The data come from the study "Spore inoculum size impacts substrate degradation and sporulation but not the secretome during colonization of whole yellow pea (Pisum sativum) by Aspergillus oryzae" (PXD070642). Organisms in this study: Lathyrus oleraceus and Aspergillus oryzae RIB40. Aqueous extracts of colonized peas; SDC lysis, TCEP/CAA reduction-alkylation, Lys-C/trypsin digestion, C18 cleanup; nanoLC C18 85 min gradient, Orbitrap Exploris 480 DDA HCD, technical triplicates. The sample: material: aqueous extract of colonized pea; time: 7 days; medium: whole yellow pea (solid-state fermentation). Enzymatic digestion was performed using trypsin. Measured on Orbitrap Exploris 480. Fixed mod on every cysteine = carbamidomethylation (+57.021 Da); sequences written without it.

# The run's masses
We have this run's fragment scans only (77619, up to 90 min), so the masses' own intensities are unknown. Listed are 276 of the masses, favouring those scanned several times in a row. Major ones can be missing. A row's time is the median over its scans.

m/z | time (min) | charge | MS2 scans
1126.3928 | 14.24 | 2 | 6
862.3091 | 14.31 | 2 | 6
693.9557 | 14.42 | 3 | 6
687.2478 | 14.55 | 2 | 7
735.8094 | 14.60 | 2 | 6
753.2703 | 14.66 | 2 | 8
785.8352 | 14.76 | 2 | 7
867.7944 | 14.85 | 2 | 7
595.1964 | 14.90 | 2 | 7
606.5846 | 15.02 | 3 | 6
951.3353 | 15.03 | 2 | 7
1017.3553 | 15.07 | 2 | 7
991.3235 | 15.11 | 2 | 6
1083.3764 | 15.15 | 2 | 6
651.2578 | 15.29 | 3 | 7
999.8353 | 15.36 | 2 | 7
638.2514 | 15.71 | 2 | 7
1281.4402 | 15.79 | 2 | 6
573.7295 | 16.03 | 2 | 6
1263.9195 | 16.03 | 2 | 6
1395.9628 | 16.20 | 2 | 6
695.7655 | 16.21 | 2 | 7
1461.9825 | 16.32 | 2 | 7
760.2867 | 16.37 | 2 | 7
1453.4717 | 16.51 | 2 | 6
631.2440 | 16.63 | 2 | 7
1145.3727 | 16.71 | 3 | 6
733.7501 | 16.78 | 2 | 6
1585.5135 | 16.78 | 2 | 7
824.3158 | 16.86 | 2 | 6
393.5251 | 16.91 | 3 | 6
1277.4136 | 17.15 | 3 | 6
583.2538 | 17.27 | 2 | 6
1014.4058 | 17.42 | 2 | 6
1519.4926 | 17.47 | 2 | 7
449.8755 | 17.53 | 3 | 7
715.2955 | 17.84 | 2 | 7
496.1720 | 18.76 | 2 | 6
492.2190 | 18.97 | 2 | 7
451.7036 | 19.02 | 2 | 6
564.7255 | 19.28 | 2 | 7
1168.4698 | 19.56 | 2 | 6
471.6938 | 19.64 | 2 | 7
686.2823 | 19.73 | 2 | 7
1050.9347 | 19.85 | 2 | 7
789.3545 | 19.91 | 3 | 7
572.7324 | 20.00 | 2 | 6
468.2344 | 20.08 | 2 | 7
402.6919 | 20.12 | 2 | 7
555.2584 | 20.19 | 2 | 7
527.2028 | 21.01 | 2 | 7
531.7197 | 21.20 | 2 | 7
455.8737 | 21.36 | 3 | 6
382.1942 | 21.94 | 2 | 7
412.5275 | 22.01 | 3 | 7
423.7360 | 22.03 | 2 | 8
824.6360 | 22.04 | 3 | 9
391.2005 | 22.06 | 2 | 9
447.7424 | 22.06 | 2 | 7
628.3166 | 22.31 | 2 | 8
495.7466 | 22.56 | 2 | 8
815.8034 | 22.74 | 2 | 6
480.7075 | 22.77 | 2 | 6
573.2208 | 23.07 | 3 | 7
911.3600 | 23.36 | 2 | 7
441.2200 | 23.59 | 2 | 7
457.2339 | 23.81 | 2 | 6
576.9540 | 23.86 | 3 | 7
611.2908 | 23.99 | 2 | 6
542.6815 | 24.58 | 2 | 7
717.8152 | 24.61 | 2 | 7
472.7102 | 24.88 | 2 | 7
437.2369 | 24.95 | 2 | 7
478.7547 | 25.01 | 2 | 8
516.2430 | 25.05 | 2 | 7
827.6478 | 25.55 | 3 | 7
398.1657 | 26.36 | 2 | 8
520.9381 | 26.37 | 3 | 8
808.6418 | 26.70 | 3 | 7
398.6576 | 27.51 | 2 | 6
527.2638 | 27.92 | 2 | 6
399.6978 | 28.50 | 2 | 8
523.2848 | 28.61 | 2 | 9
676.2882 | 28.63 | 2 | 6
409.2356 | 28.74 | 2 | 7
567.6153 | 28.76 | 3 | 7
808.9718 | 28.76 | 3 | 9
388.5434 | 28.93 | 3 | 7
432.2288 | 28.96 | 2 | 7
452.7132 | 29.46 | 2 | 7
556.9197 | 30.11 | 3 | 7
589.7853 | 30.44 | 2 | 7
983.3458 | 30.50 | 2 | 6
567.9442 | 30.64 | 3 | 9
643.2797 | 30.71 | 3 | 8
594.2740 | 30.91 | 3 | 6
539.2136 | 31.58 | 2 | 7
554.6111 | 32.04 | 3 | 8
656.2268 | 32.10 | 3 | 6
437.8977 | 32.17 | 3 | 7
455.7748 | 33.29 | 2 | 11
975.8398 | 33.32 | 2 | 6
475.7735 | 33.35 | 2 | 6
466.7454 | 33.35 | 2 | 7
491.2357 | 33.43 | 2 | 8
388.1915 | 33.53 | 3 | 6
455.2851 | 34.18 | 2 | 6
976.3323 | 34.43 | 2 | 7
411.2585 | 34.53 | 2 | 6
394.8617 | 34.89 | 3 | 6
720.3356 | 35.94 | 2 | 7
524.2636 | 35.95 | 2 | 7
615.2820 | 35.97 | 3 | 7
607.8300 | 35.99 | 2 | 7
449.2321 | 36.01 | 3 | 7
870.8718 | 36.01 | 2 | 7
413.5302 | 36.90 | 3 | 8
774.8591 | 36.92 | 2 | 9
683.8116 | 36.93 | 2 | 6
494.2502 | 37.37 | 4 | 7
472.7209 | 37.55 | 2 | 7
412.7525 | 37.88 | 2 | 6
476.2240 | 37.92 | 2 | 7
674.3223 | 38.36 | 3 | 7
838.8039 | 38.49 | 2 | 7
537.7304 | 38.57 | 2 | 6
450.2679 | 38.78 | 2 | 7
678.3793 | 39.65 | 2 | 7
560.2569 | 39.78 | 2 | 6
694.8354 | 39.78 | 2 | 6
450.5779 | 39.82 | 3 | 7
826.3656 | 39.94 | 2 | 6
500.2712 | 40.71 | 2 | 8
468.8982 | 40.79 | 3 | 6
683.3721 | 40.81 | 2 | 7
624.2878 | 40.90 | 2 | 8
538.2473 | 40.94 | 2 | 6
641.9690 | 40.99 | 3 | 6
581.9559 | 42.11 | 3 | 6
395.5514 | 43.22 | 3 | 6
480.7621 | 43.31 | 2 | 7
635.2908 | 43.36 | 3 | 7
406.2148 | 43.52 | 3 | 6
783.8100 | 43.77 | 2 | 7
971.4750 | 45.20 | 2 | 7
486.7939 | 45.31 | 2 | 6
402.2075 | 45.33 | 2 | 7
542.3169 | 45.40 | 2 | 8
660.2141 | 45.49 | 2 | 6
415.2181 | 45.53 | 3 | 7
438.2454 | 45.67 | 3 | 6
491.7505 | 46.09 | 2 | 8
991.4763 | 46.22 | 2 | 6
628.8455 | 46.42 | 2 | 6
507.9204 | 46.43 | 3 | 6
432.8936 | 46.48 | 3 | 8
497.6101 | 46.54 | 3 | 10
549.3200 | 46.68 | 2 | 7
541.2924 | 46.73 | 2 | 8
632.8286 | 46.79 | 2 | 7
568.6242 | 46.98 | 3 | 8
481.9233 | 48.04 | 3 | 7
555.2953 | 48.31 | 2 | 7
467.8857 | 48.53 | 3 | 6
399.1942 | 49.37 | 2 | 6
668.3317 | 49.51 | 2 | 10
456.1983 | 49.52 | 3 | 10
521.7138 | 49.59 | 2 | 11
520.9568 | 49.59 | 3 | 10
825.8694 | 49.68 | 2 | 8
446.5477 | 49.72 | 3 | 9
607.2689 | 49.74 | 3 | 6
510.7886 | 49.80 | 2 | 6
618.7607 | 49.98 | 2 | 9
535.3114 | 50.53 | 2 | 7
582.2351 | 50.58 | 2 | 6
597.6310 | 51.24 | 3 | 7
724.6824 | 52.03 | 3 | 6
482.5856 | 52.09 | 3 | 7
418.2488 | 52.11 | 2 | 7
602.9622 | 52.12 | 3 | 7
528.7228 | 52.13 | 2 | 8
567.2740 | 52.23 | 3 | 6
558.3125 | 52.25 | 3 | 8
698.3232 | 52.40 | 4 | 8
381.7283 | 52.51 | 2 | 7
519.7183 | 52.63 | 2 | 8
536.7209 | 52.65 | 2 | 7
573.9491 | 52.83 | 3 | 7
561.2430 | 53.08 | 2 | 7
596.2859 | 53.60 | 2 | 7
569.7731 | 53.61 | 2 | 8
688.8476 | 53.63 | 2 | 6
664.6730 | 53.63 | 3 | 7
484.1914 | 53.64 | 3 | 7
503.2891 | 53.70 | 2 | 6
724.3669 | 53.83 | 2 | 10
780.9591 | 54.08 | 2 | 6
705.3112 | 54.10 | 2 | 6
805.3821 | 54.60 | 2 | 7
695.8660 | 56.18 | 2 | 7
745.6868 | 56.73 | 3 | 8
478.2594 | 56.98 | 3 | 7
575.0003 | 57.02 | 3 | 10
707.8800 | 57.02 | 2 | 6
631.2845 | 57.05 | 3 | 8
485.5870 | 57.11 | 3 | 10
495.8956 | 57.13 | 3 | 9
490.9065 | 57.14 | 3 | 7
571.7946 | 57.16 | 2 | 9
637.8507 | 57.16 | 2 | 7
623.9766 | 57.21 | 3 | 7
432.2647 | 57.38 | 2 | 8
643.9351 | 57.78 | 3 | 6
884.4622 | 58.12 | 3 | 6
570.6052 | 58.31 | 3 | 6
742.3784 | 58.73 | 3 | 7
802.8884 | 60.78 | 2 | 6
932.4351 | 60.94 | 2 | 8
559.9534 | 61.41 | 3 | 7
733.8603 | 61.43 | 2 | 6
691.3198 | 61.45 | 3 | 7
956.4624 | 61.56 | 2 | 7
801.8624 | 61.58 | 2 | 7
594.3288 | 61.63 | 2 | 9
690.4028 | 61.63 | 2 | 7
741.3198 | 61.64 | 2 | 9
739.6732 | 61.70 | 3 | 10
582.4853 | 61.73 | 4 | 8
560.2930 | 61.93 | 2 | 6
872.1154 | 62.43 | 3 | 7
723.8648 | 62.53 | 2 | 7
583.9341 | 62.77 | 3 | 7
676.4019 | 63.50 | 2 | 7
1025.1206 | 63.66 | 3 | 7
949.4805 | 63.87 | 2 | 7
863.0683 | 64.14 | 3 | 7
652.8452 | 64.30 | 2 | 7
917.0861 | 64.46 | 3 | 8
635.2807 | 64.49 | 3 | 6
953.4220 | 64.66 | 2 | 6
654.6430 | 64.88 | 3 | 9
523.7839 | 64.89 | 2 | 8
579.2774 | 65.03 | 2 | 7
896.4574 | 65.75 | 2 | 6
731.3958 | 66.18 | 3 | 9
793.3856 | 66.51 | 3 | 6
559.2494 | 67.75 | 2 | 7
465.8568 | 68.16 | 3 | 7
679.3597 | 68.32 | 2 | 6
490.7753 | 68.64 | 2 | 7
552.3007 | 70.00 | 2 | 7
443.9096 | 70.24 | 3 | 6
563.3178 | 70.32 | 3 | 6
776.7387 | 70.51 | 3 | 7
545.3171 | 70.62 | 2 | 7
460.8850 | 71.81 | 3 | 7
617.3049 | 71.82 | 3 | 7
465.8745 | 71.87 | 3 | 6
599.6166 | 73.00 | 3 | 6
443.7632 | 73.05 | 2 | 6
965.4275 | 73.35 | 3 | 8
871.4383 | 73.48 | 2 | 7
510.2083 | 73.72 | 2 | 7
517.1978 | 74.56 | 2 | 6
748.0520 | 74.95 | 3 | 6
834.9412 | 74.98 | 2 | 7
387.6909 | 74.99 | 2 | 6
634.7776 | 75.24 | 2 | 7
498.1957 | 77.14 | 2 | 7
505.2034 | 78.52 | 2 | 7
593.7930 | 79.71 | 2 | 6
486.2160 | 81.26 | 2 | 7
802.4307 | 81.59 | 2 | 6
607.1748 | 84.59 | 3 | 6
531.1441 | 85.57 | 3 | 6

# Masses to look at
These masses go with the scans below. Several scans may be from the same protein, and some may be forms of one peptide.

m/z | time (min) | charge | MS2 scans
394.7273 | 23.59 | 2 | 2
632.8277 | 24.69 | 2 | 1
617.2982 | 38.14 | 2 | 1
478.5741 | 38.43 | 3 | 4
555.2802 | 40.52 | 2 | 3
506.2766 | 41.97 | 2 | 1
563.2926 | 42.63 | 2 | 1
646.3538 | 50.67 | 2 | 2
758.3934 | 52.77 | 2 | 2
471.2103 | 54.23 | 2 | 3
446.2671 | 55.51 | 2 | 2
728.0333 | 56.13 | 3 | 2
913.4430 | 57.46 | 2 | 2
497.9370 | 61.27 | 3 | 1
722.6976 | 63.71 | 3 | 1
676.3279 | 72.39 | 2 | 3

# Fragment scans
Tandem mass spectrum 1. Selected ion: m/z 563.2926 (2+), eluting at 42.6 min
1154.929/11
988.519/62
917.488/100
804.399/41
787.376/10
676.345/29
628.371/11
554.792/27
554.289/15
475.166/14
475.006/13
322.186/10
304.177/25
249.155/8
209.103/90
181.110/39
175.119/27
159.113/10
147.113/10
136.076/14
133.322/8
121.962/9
Top hit: HAIQLSWDR
Posterior probability: 99%
Peak identities:
y7: 917.488
b2: 209.103
y8: 988.519
y6: 804.399
a2: 181.110
y5: 676.345
y1: 175.119
b3-H2O: 304.177
p-H2O²⁺: 554.289
b3: 322.186
y6-NH3: 787.376

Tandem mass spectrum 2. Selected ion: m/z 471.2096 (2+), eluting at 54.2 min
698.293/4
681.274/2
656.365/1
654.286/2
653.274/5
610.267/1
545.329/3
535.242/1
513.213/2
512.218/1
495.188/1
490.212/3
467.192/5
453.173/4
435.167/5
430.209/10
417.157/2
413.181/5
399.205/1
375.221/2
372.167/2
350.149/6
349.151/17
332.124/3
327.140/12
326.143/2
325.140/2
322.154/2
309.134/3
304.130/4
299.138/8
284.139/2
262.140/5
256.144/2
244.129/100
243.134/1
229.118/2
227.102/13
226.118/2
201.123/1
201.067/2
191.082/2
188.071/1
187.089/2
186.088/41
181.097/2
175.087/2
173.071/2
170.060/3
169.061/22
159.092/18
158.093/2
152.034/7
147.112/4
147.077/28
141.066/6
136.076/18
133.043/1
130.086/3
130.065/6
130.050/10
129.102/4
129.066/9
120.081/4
Top hit: GQYYWPQ
Posterior probability: 99%
Peak identities:
y2: 244.129
b2: 186.088
y1: 147.077
b2-NH3: 169.061
immonium Y: 136.076
immonium W: 159.092
b3: 349.151
y2-NH3: 227.102
y1-NH3: 130.050
y3: 430.209
y1-H2O: 129.066
int. YW: 350.149
y3-NH3: 413.181
b5: 698.293
b3-NH3: 332.124
int. WP-CO: 256.144
int. YYW: 513.213
y2-H2O: 226.118
a2: 158.093
b5-NH3: 681.274
int. WP: 284.139
int. YW-CO: 322.154
b4-NH3: 495.188
int. YYWP: 610.267
b4: 512.218

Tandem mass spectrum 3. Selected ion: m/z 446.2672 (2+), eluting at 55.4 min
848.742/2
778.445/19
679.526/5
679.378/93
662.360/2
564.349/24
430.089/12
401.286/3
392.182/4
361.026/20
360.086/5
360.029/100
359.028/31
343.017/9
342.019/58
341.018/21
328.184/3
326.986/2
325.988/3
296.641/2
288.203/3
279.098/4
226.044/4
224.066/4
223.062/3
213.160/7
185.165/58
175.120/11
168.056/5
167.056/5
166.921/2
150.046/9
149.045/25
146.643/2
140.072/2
Top hit: LVDYLLR
Posterior probability: 99%
Peak identities:
y5: 679.378
a2: 185.165
y4: 564.349
y6: 778.445
y1: 175.120
b2: 213.160
int. DYL: 392.182
y3: 401.286
y2: 288.203
b3: 328.184
y5-NH3: 662.360

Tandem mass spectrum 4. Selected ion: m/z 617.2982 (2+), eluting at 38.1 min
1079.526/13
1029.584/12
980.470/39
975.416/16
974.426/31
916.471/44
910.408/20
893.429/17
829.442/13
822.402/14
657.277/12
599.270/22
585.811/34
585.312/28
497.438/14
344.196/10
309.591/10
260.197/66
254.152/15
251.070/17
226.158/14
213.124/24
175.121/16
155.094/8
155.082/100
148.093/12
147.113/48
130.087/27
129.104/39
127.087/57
Top hit: GPVSAHM(+15.99)YDLK
Posterior probability: 98%
Peak identities:
b2: 155.082
y2: 260.197
a2: 127.087
y1: 147.113
y1-H2O: 129.104
y1-NH3: 130.087
b9-CH4SO: 910.408
y7: 893.429
b3: 254.152
a3: 226.158
y9: 1079.526

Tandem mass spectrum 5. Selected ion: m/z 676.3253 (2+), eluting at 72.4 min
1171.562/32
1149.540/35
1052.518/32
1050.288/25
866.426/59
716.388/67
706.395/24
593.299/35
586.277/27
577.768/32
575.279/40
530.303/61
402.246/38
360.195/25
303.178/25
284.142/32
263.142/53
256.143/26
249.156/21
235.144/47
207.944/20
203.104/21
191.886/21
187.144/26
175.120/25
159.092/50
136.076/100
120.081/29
Top hit: TTPWCIFGVDR
Posterior probability: 99%
Peak identities:
y7: 866.426
immonium W: 159.092
y9²⁺: 575.279
y5: 593.299
y9: 1149.540
y8: 1052.518
immonium F: 120.081
y1: 175.120
y6: 706.395
b2: 203.104

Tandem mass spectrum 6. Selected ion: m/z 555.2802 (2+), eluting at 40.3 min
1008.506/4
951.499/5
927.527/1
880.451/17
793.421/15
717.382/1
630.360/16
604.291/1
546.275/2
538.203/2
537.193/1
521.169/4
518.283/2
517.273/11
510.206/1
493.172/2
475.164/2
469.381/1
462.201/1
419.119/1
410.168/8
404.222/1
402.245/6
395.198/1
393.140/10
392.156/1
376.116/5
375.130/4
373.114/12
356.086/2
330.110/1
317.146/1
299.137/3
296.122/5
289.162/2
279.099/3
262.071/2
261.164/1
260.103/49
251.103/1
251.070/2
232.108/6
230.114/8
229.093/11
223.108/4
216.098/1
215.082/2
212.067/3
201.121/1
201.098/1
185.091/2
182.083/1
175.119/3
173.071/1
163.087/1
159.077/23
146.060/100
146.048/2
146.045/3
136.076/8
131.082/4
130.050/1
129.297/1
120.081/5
Top hit: TGASYIDLNR
Posterior probability: 99%
Peak identities:
b2: 159.077
y7: 880.451
y5: 630.360
y6: 793.421
y4: 517.273
b3: 230.114
immonium Y: 136.076
y3: 402.245
y8: 951.499
a2: 131.082
y9: 1008.506
b4-H2O: 299.137
y1: 175.119
y2: 289.162
p-H2O²⁺: 546.275
b4: 317.146
b5-H2O: 462.201
int. GAS: 216.098

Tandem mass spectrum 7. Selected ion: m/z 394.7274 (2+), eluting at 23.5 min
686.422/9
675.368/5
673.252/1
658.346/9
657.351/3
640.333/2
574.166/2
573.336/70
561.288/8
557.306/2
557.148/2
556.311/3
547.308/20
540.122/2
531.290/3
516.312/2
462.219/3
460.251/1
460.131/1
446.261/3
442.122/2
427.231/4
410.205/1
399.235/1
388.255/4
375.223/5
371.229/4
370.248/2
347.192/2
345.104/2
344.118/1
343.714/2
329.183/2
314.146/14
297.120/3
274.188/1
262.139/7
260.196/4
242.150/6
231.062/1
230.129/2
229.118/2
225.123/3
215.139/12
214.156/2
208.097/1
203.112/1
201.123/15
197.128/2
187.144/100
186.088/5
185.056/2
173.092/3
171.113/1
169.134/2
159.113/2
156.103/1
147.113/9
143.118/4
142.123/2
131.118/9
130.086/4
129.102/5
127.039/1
Top hit: LQTALDK
Posterior probability: 99%
Peak identities:
y5: 547.308
y1: 147.113
y6-NH3: 658.346
y2: 262.139
b2: 242.150
y6: 675.368
y1-H2O: 129.102
y3: 375.223
y1-NH3: 130.086
b2-NH3: 225.123
y4: 446.261
y6-H2O: 657.351
a2: 214.156
y6-H2O²⁺: 329.183

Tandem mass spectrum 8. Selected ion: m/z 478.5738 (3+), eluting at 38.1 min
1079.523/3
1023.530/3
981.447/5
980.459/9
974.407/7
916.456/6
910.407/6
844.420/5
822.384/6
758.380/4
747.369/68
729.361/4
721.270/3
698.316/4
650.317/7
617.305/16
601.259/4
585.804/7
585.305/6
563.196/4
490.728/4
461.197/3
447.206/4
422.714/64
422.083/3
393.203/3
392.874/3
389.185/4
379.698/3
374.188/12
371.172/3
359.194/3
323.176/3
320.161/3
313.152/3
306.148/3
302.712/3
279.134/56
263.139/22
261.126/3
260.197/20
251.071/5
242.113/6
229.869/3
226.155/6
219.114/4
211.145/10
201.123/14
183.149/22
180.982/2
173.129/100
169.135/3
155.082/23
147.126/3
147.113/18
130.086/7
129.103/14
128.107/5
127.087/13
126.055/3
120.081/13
Compared with scan 4, this peptide measures about 200.12 Da heavier. The peaks in common include that scan's y1, y2 and y9.
Top hit: SIGPVSAHM(+15.99)YDLK
Posterior probability: 98%
Peak identities:
a2: 173.129
y2: 260.197
y1: 147.113
y11²⁺: 617.305
b2: 201.123
y1-H2O: 129.103
y8: 980.459
y1-NH3: 130.086
y11-CH4SO²⁺ isotope: 585.804
y8-CH4SO: 916.456
y11-CH4SO²⁺: 585.305
y6: 822.384
y8²⁺: 490.728
y7²⁺: 447.206
y6-CH4SO: 758.380
int. HM(+15.99)YD: 563.196
y9: 1079.523

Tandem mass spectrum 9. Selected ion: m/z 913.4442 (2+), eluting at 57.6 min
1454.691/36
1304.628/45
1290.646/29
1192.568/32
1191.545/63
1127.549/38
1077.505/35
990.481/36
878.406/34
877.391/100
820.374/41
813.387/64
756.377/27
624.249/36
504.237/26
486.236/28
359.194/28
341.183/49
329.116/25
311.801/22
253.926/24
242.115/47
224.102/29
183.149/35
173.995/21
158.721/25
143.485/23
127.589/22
Top hit: ASTVYLNSIGPVSAHM(+15.99)Y
Posterior probability: 99%
Peak identities:
y8: 877.391
y8-CH4SO: 813.387
y11: 1191.545
b4-H2O: 341.183
b3-H2O: 242.115
y12: 1304.628
y7: 820.374
y11-CH4SO: 1127.549
y9: 990.481
y5: 624.249
y10: 1077.505
b4: 359.194
b5-H2O: 504.237
y2: 329.116

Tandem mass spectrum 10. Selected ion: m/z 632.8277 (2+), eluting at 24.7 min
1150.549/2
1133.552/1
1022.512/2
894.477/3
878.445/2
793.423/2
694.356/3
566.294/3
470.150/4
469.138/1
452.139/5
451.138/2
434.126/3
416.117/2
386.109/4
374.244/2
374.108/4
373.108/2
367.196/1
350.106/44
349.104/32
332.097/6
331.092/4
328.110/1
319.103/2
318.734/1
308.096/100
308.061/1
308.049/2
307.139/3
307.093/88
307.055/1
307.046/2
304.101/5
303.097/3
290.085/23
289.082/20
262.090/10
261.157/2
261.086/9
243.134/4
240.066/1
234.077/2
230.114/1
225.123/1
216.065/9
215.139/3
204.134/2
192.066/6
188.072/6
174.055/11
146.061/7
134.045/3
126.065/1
Top hit: IEQTVQAQYGK
Posterior probability: 90%
Peak identities:
b2: 243.134
y6: 694.356
a2: 215.139
y8: 894.477
y5: 566.294
y9: 1022.512
y7: 793.423
y2: 204.134
y10-H2O: 1133.552
y3: 367.196
b2-H2O: 225.123

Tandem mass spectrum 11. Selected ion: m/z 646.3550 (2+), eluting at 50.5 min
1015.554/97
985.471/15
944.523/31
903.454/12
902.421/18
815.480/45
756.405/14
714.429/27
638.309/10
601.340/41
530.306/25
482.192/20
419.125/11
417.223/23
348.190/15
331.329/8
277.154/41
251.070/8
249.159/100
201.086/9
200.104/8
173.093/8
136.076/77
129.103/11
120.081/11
Top hit: YIAETLALGQGR
Posterior probability: 99%
Peak identities:
a2: 249.159
y10: 1015.554
immonium Y: 136.076
y8: 815.480
b2: 277.154
y6: 601.340
y9: 944.523
y7: 714.429
y5: 530.306
y4: 417.223
b3: 348.190
int. AE: 201.086
int. AE-CO: 173.093

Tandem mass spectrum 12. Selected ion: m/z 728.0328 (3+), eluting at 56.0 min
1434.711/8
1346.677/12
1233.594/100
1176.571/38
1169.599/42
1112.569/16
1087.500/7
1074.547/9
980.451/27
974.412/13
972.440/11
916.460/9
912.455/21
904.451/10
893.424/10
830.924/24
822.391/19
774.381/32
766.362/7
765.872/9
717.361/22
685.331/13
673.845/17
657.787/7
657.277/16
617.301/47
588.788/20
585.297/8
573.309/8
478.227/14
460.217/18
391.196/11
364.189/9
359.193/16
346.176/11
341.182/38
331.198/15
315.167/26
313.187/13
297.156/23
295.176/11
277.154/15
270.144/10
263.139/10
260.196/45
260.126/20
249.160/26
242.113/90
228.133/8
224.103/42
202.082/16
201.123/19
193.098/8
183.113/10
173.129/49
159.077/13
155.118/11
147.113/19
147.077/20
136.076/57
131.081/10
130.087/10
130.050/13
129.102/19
Relative to scan 9, this peptide measures about 356.20 Da heavier. Recurring here: scan 9's b4. Moved by the same mass: that scan's y2 to 685.331 (y5 here), y5 to 980.451 (y8 here), y7 to 1176.571 (y10 here), y8 to 1233.594 (y11 here), y9 to 1346.677 (y12 here).
Top hit: ASTVYLNSIGPVSAHM(+15.99)YDLK
Posterior probability: 99%
Peak identities:
y11: 1233.594
b3-H2O: 242.113
immonium Y: 136.076
int. TV-CO: 173.129
y11²⁺: 617.301
y2: 260.196
y11-CH4SO: 1169.599
y10: 1176.571
b4-H2O: 341.182
y14²⁺: 774.381
y8: 980.451
int. YL-CO: 249.160
int. LNS: 315.167
y15²⁺: 830.924
int. LNS-H2O: 297.156
y13²⁺: 717.361
y16²⁺: 912.455
y10²⁺: 588.788
b3: 260.126
int. TV: 201.123
y1-H2O: 129.102
y1: 147.113
y6: 822.391
y12²⁺: 673.845
int. NS: 202.082
b4: 359.193
y10-CH4SO: 1112.569
int. YL: 277.154
a4: 331.198
int. YLNS: 478.227
y5: 685.331
b2: 159.077
y12: 1346.677
int. TVY-H2O: 346.176
int. YLN: 391.196
int. VY: 263.139
int. TV-H2O: 183.113
a2: 131.081
y7: 893.424
y1-NH3: 130.087
y14-NH3²⁺: 765.872
y8-CH4SO: 916.460
int. TVY: 364.189
int. LN: 228.133

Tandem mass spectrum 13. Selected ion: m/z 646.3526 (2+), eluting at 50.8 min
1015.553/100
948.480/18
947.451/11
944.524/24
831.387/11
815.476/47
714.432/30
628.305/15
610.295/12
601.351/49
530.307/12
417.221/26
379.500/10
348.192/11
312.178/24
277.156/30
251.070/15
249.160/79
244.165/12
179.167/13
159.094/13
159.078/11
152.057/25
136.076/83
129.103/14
The same precursor as scan 11 and at about the same time. The peaks in common include scan 11's b3, y4, y5, y6, y7, y8, y9 and y10.
Top hit: YIAETLALGQGR
Posterior probability: 99%
Peak identities:
y10: 1015.553
immonium Y: 136.076
a2: 249.160
y6: 601.351
y8: 815.476
b2: 277.156
y7: 714.432
y4: 417.221
y9: 944.524
y5: 530.307
b3: 348.192

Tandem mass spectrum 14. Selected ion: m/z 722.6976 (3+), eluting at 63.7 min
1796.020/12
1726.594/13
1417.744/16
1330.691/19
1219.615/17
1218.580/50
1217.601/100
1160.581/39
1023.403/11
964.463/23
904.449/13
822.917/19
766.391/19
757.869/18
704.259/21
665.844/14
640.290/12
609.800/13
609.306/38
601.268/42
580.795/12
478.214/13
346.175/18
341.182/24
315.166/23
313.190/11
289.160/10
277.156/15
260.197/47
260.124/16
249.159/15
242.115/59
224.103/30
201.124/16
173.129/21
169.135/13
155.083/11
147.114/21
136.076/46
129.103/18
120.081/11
Relative to scan 12, this peptide measures about 16.01 Da lighter. The peaks in common include that scan's b3, y1 and y2. Moved by the same mass, divided by the ion's charge: that scan's y8 to 964.463, y10 to 1160.581, y10²⁺ to 580.795, y11 to 1217.601, y11²⁺ to 609.306.
Top hit: ASTVYLNSIGPVSAHMYDLK
Posterior probability: 99%
Peak identities:
y11: 1217.601
b3-H2O: 242.115
y2: 260.197
immonium Y: 136.076
y10: 1160.581
y11²⁺: 609.306
b4-H2O: 341.182
y8: 964.463
int. LNS: 315.166
int. TV-CO: 173.129
y1: 147.114
y12: 1330.691
y14²⁺: 766.391
y15²⁺: 822.917
y14-NH3²⁺: 757.869
y1-H2O: 129.103
int. TV: 201.124
b3: 260.124
int. YL-CO: 249.159
int. YL: 277.156
y12²⁺: 665.844
y16²⁺: 904.449
y10²⁺: 580.795
int. GP: 155.083

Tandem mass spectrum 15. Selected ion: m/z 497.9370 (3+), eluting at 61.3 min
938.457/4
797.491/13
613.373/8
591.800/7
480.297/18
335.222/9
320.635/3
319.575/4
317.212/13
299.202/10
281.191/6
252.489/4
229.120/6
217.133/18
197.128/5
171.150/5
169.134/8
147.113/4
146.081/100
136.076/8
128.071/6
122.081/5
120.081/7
Top hit: unknown

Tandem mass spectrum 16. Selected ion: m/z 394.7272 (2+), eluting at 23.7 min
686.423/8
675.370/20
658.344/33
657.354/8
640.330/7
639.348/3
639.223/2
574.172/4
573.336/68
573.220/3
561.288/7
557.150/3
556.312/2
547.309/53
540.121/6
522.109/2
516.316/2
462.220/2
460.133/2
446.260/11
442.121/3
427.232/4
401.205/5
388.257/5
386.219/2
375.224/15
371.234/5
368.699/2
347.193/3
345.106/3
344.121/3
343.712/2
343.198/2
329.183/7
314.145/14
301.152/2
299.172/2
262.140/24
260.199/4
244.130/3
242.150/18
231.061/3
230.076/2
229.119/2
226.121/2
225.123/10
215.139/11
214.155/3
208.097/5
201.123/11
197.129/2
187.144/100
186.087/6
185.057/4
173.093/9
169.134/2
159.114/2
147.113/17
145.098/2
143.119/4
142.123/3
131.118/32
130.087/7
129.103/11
Same precursor as scan 7 and at about the same time. Recurring here: scan 7's b2, y1, y2, y3, y4, y5 and y6.
Top hit: LQTALDK
Posterior probability: 99%
Peak identities:
y5: 547.309
y6-NH3: 658.344
y2: 262.140
y6: 675.370
b2: 242.150
y1: 147.113
y3: 375.224
y4: 446.260
y1-H2O: 129.103
b2-NH3: 225.123
y6-H2O: 657.354
y1-NH3: 130.087
y6-H2O²⁺: 329.183
int. TALD: 401.205
y2-H2O: 244.130
a2: 214.155
int. QTA: 301.152
p-NH3²⁺: 386.219
b3: 343.198

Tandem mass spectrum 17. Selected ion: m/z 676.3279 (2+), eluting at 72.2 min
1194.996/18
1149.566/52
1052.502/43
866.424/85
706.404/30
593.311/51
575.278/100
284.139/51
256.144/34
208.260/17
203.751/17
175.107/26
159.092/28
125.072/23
The same precursor as scan 5 and at about the same time. Recurring here: scan 5's y5, y6, y7, y8 and y9²⁺.
Top hit: TTPWCIFGVDR
Posterior probability: 90%
Peak identities:
y9²⁺: 575.278
y7: 866.424
y9: 1149.566
int. PW: 284.139
y5: 593.311
y8: 1052.502
int. PW-CO: 256.144
y6: 706.404
immonium W: 159.092
a2: 175.107

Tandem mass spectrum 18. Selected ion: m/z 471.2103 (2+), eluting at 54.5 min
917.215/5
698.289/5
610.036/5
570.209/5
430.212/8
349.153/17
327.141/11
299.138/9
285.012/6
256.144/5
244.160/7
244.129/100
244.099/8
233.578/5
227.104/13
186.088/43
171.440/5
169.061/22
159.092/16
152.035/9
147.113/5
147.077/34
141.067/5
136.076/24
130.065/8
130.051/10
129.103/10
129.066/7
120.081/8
Same precursor as scan 2 and at about the same time. Recurring here: scan 2's b2, b3, b5, y1, y2 and y3.
Top hit: GQYYWPQ
Posterior probability: 99%
Peak identities:
y2: 244.129
b2: 186.088
y1: 147.077
immonium Y: 136.076
b2-NH3: 169.061
b3: 349.153
immonium W: 159.092
y2-NH3: 227.104
y1-NH3: 130.051
y3: 430.212
y1-H2O: 129.066
b5: 698.289

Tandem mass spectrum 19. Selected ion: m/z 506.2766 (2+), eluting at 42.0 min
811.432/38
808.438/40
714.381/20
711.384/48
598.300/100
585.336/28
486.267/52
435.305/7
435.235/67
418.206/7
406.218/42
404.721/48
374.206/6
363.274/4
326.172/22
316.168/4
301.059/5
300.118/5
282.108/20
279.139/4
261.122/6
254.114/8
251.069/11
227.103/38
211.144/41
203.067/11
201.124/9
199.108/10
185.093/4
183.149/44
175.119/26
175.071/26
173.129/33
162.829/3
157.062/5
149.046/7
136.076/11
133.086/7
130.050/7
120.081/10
Top hit: SLPEVPVDR
Posterior probability: 99%
Peak identities:
y4: 486.267
y7²⁺: 406.218
y7: 811.432
a2: 173.129
y5: 585.336
y1: 175.119
int. PEV: 326.172
y6: 714.381
b2: 201.124

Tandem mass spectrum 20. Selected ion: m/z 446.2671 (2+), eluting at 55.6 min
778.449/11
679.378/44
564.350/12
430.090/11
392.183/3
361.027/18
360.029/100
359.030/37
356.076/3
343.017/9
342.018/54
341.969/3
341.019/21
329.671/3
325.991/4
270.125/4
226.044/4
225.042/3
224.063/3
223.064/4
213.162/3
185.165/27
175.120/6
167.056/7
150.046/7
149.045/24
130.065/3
The same precursor as scan 3 and at about the same time. Shared peaks include that scan's b2, y1, y4, y5 and y6.
Top hit: LVDYLLR
Posterior probability: 98%
Peak identities:
y5: 679.378
a2: 185.165
y4: 564.350
y6: 778.449
y1: 175.120
int. DYL: 392.183
b2: 213.162

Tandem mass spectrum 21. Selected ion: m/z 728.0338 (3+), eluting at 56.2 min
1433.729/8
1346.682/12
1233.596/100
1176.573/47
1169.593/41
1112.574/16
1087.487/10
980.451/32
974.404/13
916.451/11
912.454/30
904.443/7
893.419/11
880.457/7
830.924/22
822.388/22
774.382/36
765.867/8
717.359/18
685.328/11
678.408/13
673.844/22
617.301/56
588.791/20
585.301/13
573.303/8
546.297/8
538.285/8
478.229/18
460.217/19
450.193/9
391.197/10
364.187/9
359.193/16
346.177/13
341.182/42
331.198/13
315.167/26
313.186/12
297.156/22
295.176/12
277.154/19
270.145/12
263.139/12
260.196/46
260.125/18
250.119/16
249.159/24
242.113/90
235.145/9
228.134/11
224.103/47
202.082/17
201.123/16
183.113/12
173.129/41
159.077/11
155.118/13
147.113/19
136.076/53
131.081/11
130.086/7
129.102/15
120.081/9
The same precursor as scan 12 and at about the same time. The peaks in common include scan 12's y11, y11²⁺, y12, y12²⁺, y13²⁺, y14²⁺, y15²⁺ and y16²⁺.
Top hit: ASTVYLNSIGPVSAHM(+15.99)YDLK
Posterior probability: 99%
Peak identities:
y11: 1233.596
b3-H2O: 242.113
y11²⁺: 617.301
immonium Y: 136.076
y10: 1176.573
y2: 260.196
b4-H2O: 341.182
int. TV-CO: 173.129
y11-CH4SO: 1169.593
y14²⁺: 774.382
y8: 980.451
y16²⁺: 912.454
int. LNS: 315.167
int. YL-CO: 249.159
y6: 822.388
y15²⁺: 830.924
y12²⁺: 673.844
int. LNS-H2O: 297.156
y10²⁺: 588.791
y1: 147.113
int. YL: 277.154
y13²⁺: 717.359
int. YLNS: 478.229
b3: 260.125
int. NS: 202.082
y10-CH4SO: 1112.574
int. TV: 201.123
b4: 359.193
y1-H2O: 129.102
a4: 331.198
int. TVY-H2O: 346.177
y11-CH4SO²⁺: 585.301
y12: 1346.682
int. TV-H2O: 183.113
int. VY: 263.139
y5: 685.328
y8-CH4SO: 916.451
a2: 131.081
b2: 159.077
y7: 893.419
int. LN: 228.134
int. YLN: 391.197
int. VY-CO: 235.145
int. TVY: 364.187
y14-NH3²⁺: 765.867
y4: 538.285
y16-CH4SO²⁺: 880.457
y1-NH3: 130.086
b17²⁺: 904.443

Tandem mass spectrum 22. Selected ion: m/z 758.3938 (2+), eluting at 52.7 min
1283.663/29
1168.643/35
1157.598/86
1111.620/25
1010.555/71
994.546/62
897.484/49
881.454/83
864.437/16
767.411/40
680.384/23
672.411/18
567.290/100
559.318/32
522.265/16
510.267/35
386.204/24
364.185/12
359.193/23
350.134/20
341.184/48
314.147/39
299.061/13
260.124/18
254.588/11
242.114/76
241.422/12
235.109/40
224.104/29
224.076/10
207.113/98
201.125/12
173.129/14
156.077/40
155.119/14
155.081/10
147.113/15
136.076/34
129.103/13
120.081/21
Relative to scan 14, the neutral mass is about 650.30 Da lighter. Recurring here: that scan's b3. Moved by the same mass: scan 14's y11 to 567.290 (y6 here), y12 to 680.384 (y7 here).
Top hit: ASTVYLNSIGPVSAH
Posterior probability: 99%
Peak identities:
y6: 567.290
y11: 1157.598
y9: 881.454
b3-H2O: 242.114
y10: 994.546
b4-H2O: 341.184
y1: 156.077
y8: 767.411
y3: 314.147
y5: 510.267
immonium Y: 136.076
b4: 359.193
y7: 680.384
b3: 260.124
y9-NH3: 864.437
b5: 522.265
int. TV-CO: 173.129
int. TVY: 364.185
int. TV: 201.125
int. GP: 155.081

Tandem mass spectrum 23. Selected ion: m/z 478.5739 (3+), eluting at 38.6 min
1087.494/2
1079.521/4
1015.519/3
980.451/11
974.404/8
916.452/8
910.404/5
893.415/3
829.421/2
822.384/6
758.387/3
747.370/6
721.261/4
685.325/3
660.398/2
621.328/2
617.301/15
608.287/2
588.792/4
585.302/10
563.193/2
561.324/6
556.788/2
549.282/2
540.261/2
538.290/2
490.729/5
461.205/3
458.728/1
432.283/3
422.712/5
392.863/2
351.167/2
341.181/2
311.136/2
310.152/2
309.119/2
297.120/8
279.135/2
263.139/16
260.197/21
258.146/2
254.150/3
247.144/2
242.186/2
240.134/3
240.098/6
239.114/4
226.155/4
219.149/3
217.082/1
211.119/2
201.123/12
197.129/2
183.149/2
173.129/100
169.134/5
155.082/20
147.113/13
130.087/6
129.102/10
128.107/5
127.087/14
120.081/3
The same precursor as scan 8 and at about the same time. Recurring here: scan 8's b2, y1, y2, y6, y8, y8²⁺, y9 and y11²⁺.
Top hit: SIGPVSAHM(+15.99)YDLK
Posterior probability: 99%
Peak identities:
a2: 173.129
y2: 260.197
int. GP: 155.082
y11²⁺: 617.301
int. GP-CO: 127.087
y1: 147.113
b2: 201.123
y8: 980.451
y1-H2O: 129.102
y11-CH4SO²⁺: 585.302
y8-CH4SO: 916.452
y6: 822.384
y1-NH3: 130.087
int. PV-CO: 169.134
y8²⁺: 490.729
y10²⁺: 588.792
y9: 1079.521
y7: 893.415
int. GPV: 254.150
y6-CH4SO: 758.387
y5: 685.325
b3-H2O: 240.134
y9-CH4SO: 1015.519
y5-CH4SO: 621.328
y7-CH4SO: 829.421
y9²⁺: 540.261
y4: 538.290
int. GPVS: 341.181
int. PV: 197.129
y2-H2O: 242.186
int. HM(+15.99)YD: 563.193
y10³⁺: 392.863
b3: 258.146
y10-CH4SO²⁺: 556.788
y8-CH4SO²⁺: 458.728

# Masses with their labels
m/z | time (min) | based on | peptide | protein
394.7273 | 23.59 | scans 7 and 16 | LQTALDK | DNA, SC102 (Q2UB64)
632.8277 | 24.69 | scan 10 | IEQTVQAQYGK | DNA, SC005 (Q2USK8)
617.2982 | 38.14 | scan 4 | GPVSAHM(+15.99)YDLK | DNA, SC102 (Q2UB64)
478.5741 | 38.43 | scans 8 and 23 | SIGPVSAHM(+15.99)YDLK | DNA, SC102 (Q2UB64)
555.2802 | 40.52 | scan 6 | TGASYIDLNR | DNA, SC102 (Q2UB64)
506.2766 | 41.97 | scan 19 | SLPEVPVDR | DNA, SC005 (Q2USK8)
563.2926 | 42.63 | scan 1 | HAIQLSWDR | DNA, SC005 (Q2USK8)
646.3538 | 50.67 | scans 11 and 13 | YIAETLALGQGR | DNA, SC005 (Q2USK8)
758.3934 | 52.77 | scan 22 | ASTVYLNSIGPVSAH | DNA, SC102 (Q2UB64)
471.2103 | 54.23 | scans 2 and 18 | GQYYWPQ | DNA, SC102 (Q2UB64)
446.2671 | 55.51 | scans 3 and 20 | LVDYLLR | DNA, SC005 (Q2USK8)
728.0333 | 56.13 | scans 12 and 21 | ASTVYLNSIGPVSAHM(+15.99)YDLK | DNA, SC102 (Q2UB64)
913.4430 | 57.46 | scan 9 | ASTVYLNSIGPVSAHM(+15.99)Y | DNA, SC102 (Q2UB64)
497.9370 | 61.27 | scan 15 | unknown | -
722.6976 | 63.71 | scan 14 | ASTVYLNSIGPVSAHMYDLK | DNA, SC102 (Q2UB64)
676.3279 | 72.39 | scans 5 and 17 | TTPWCIFGVDR | DNA, SC005 (Q2USK8)

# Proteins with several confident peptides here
- Scans 1, 3, 5, 10, 11, 13, 17, 19 and 20: 6 peptides of DNA, SC005 (AO090005000387, Q2USK8). These scans cover residues 64-74, 79-87, 94-111, 142-150 and 157-168 of its 230 residues.
- Scans 2, 4, 6, 7, 8, 9, 12, 14, 16, 18, 21, 22 and 23: 8 peptides of DNA, SC102 (AO090102000092, Q2UB64). These scans cover residues 176-205 and 247-260 of its 260 residues.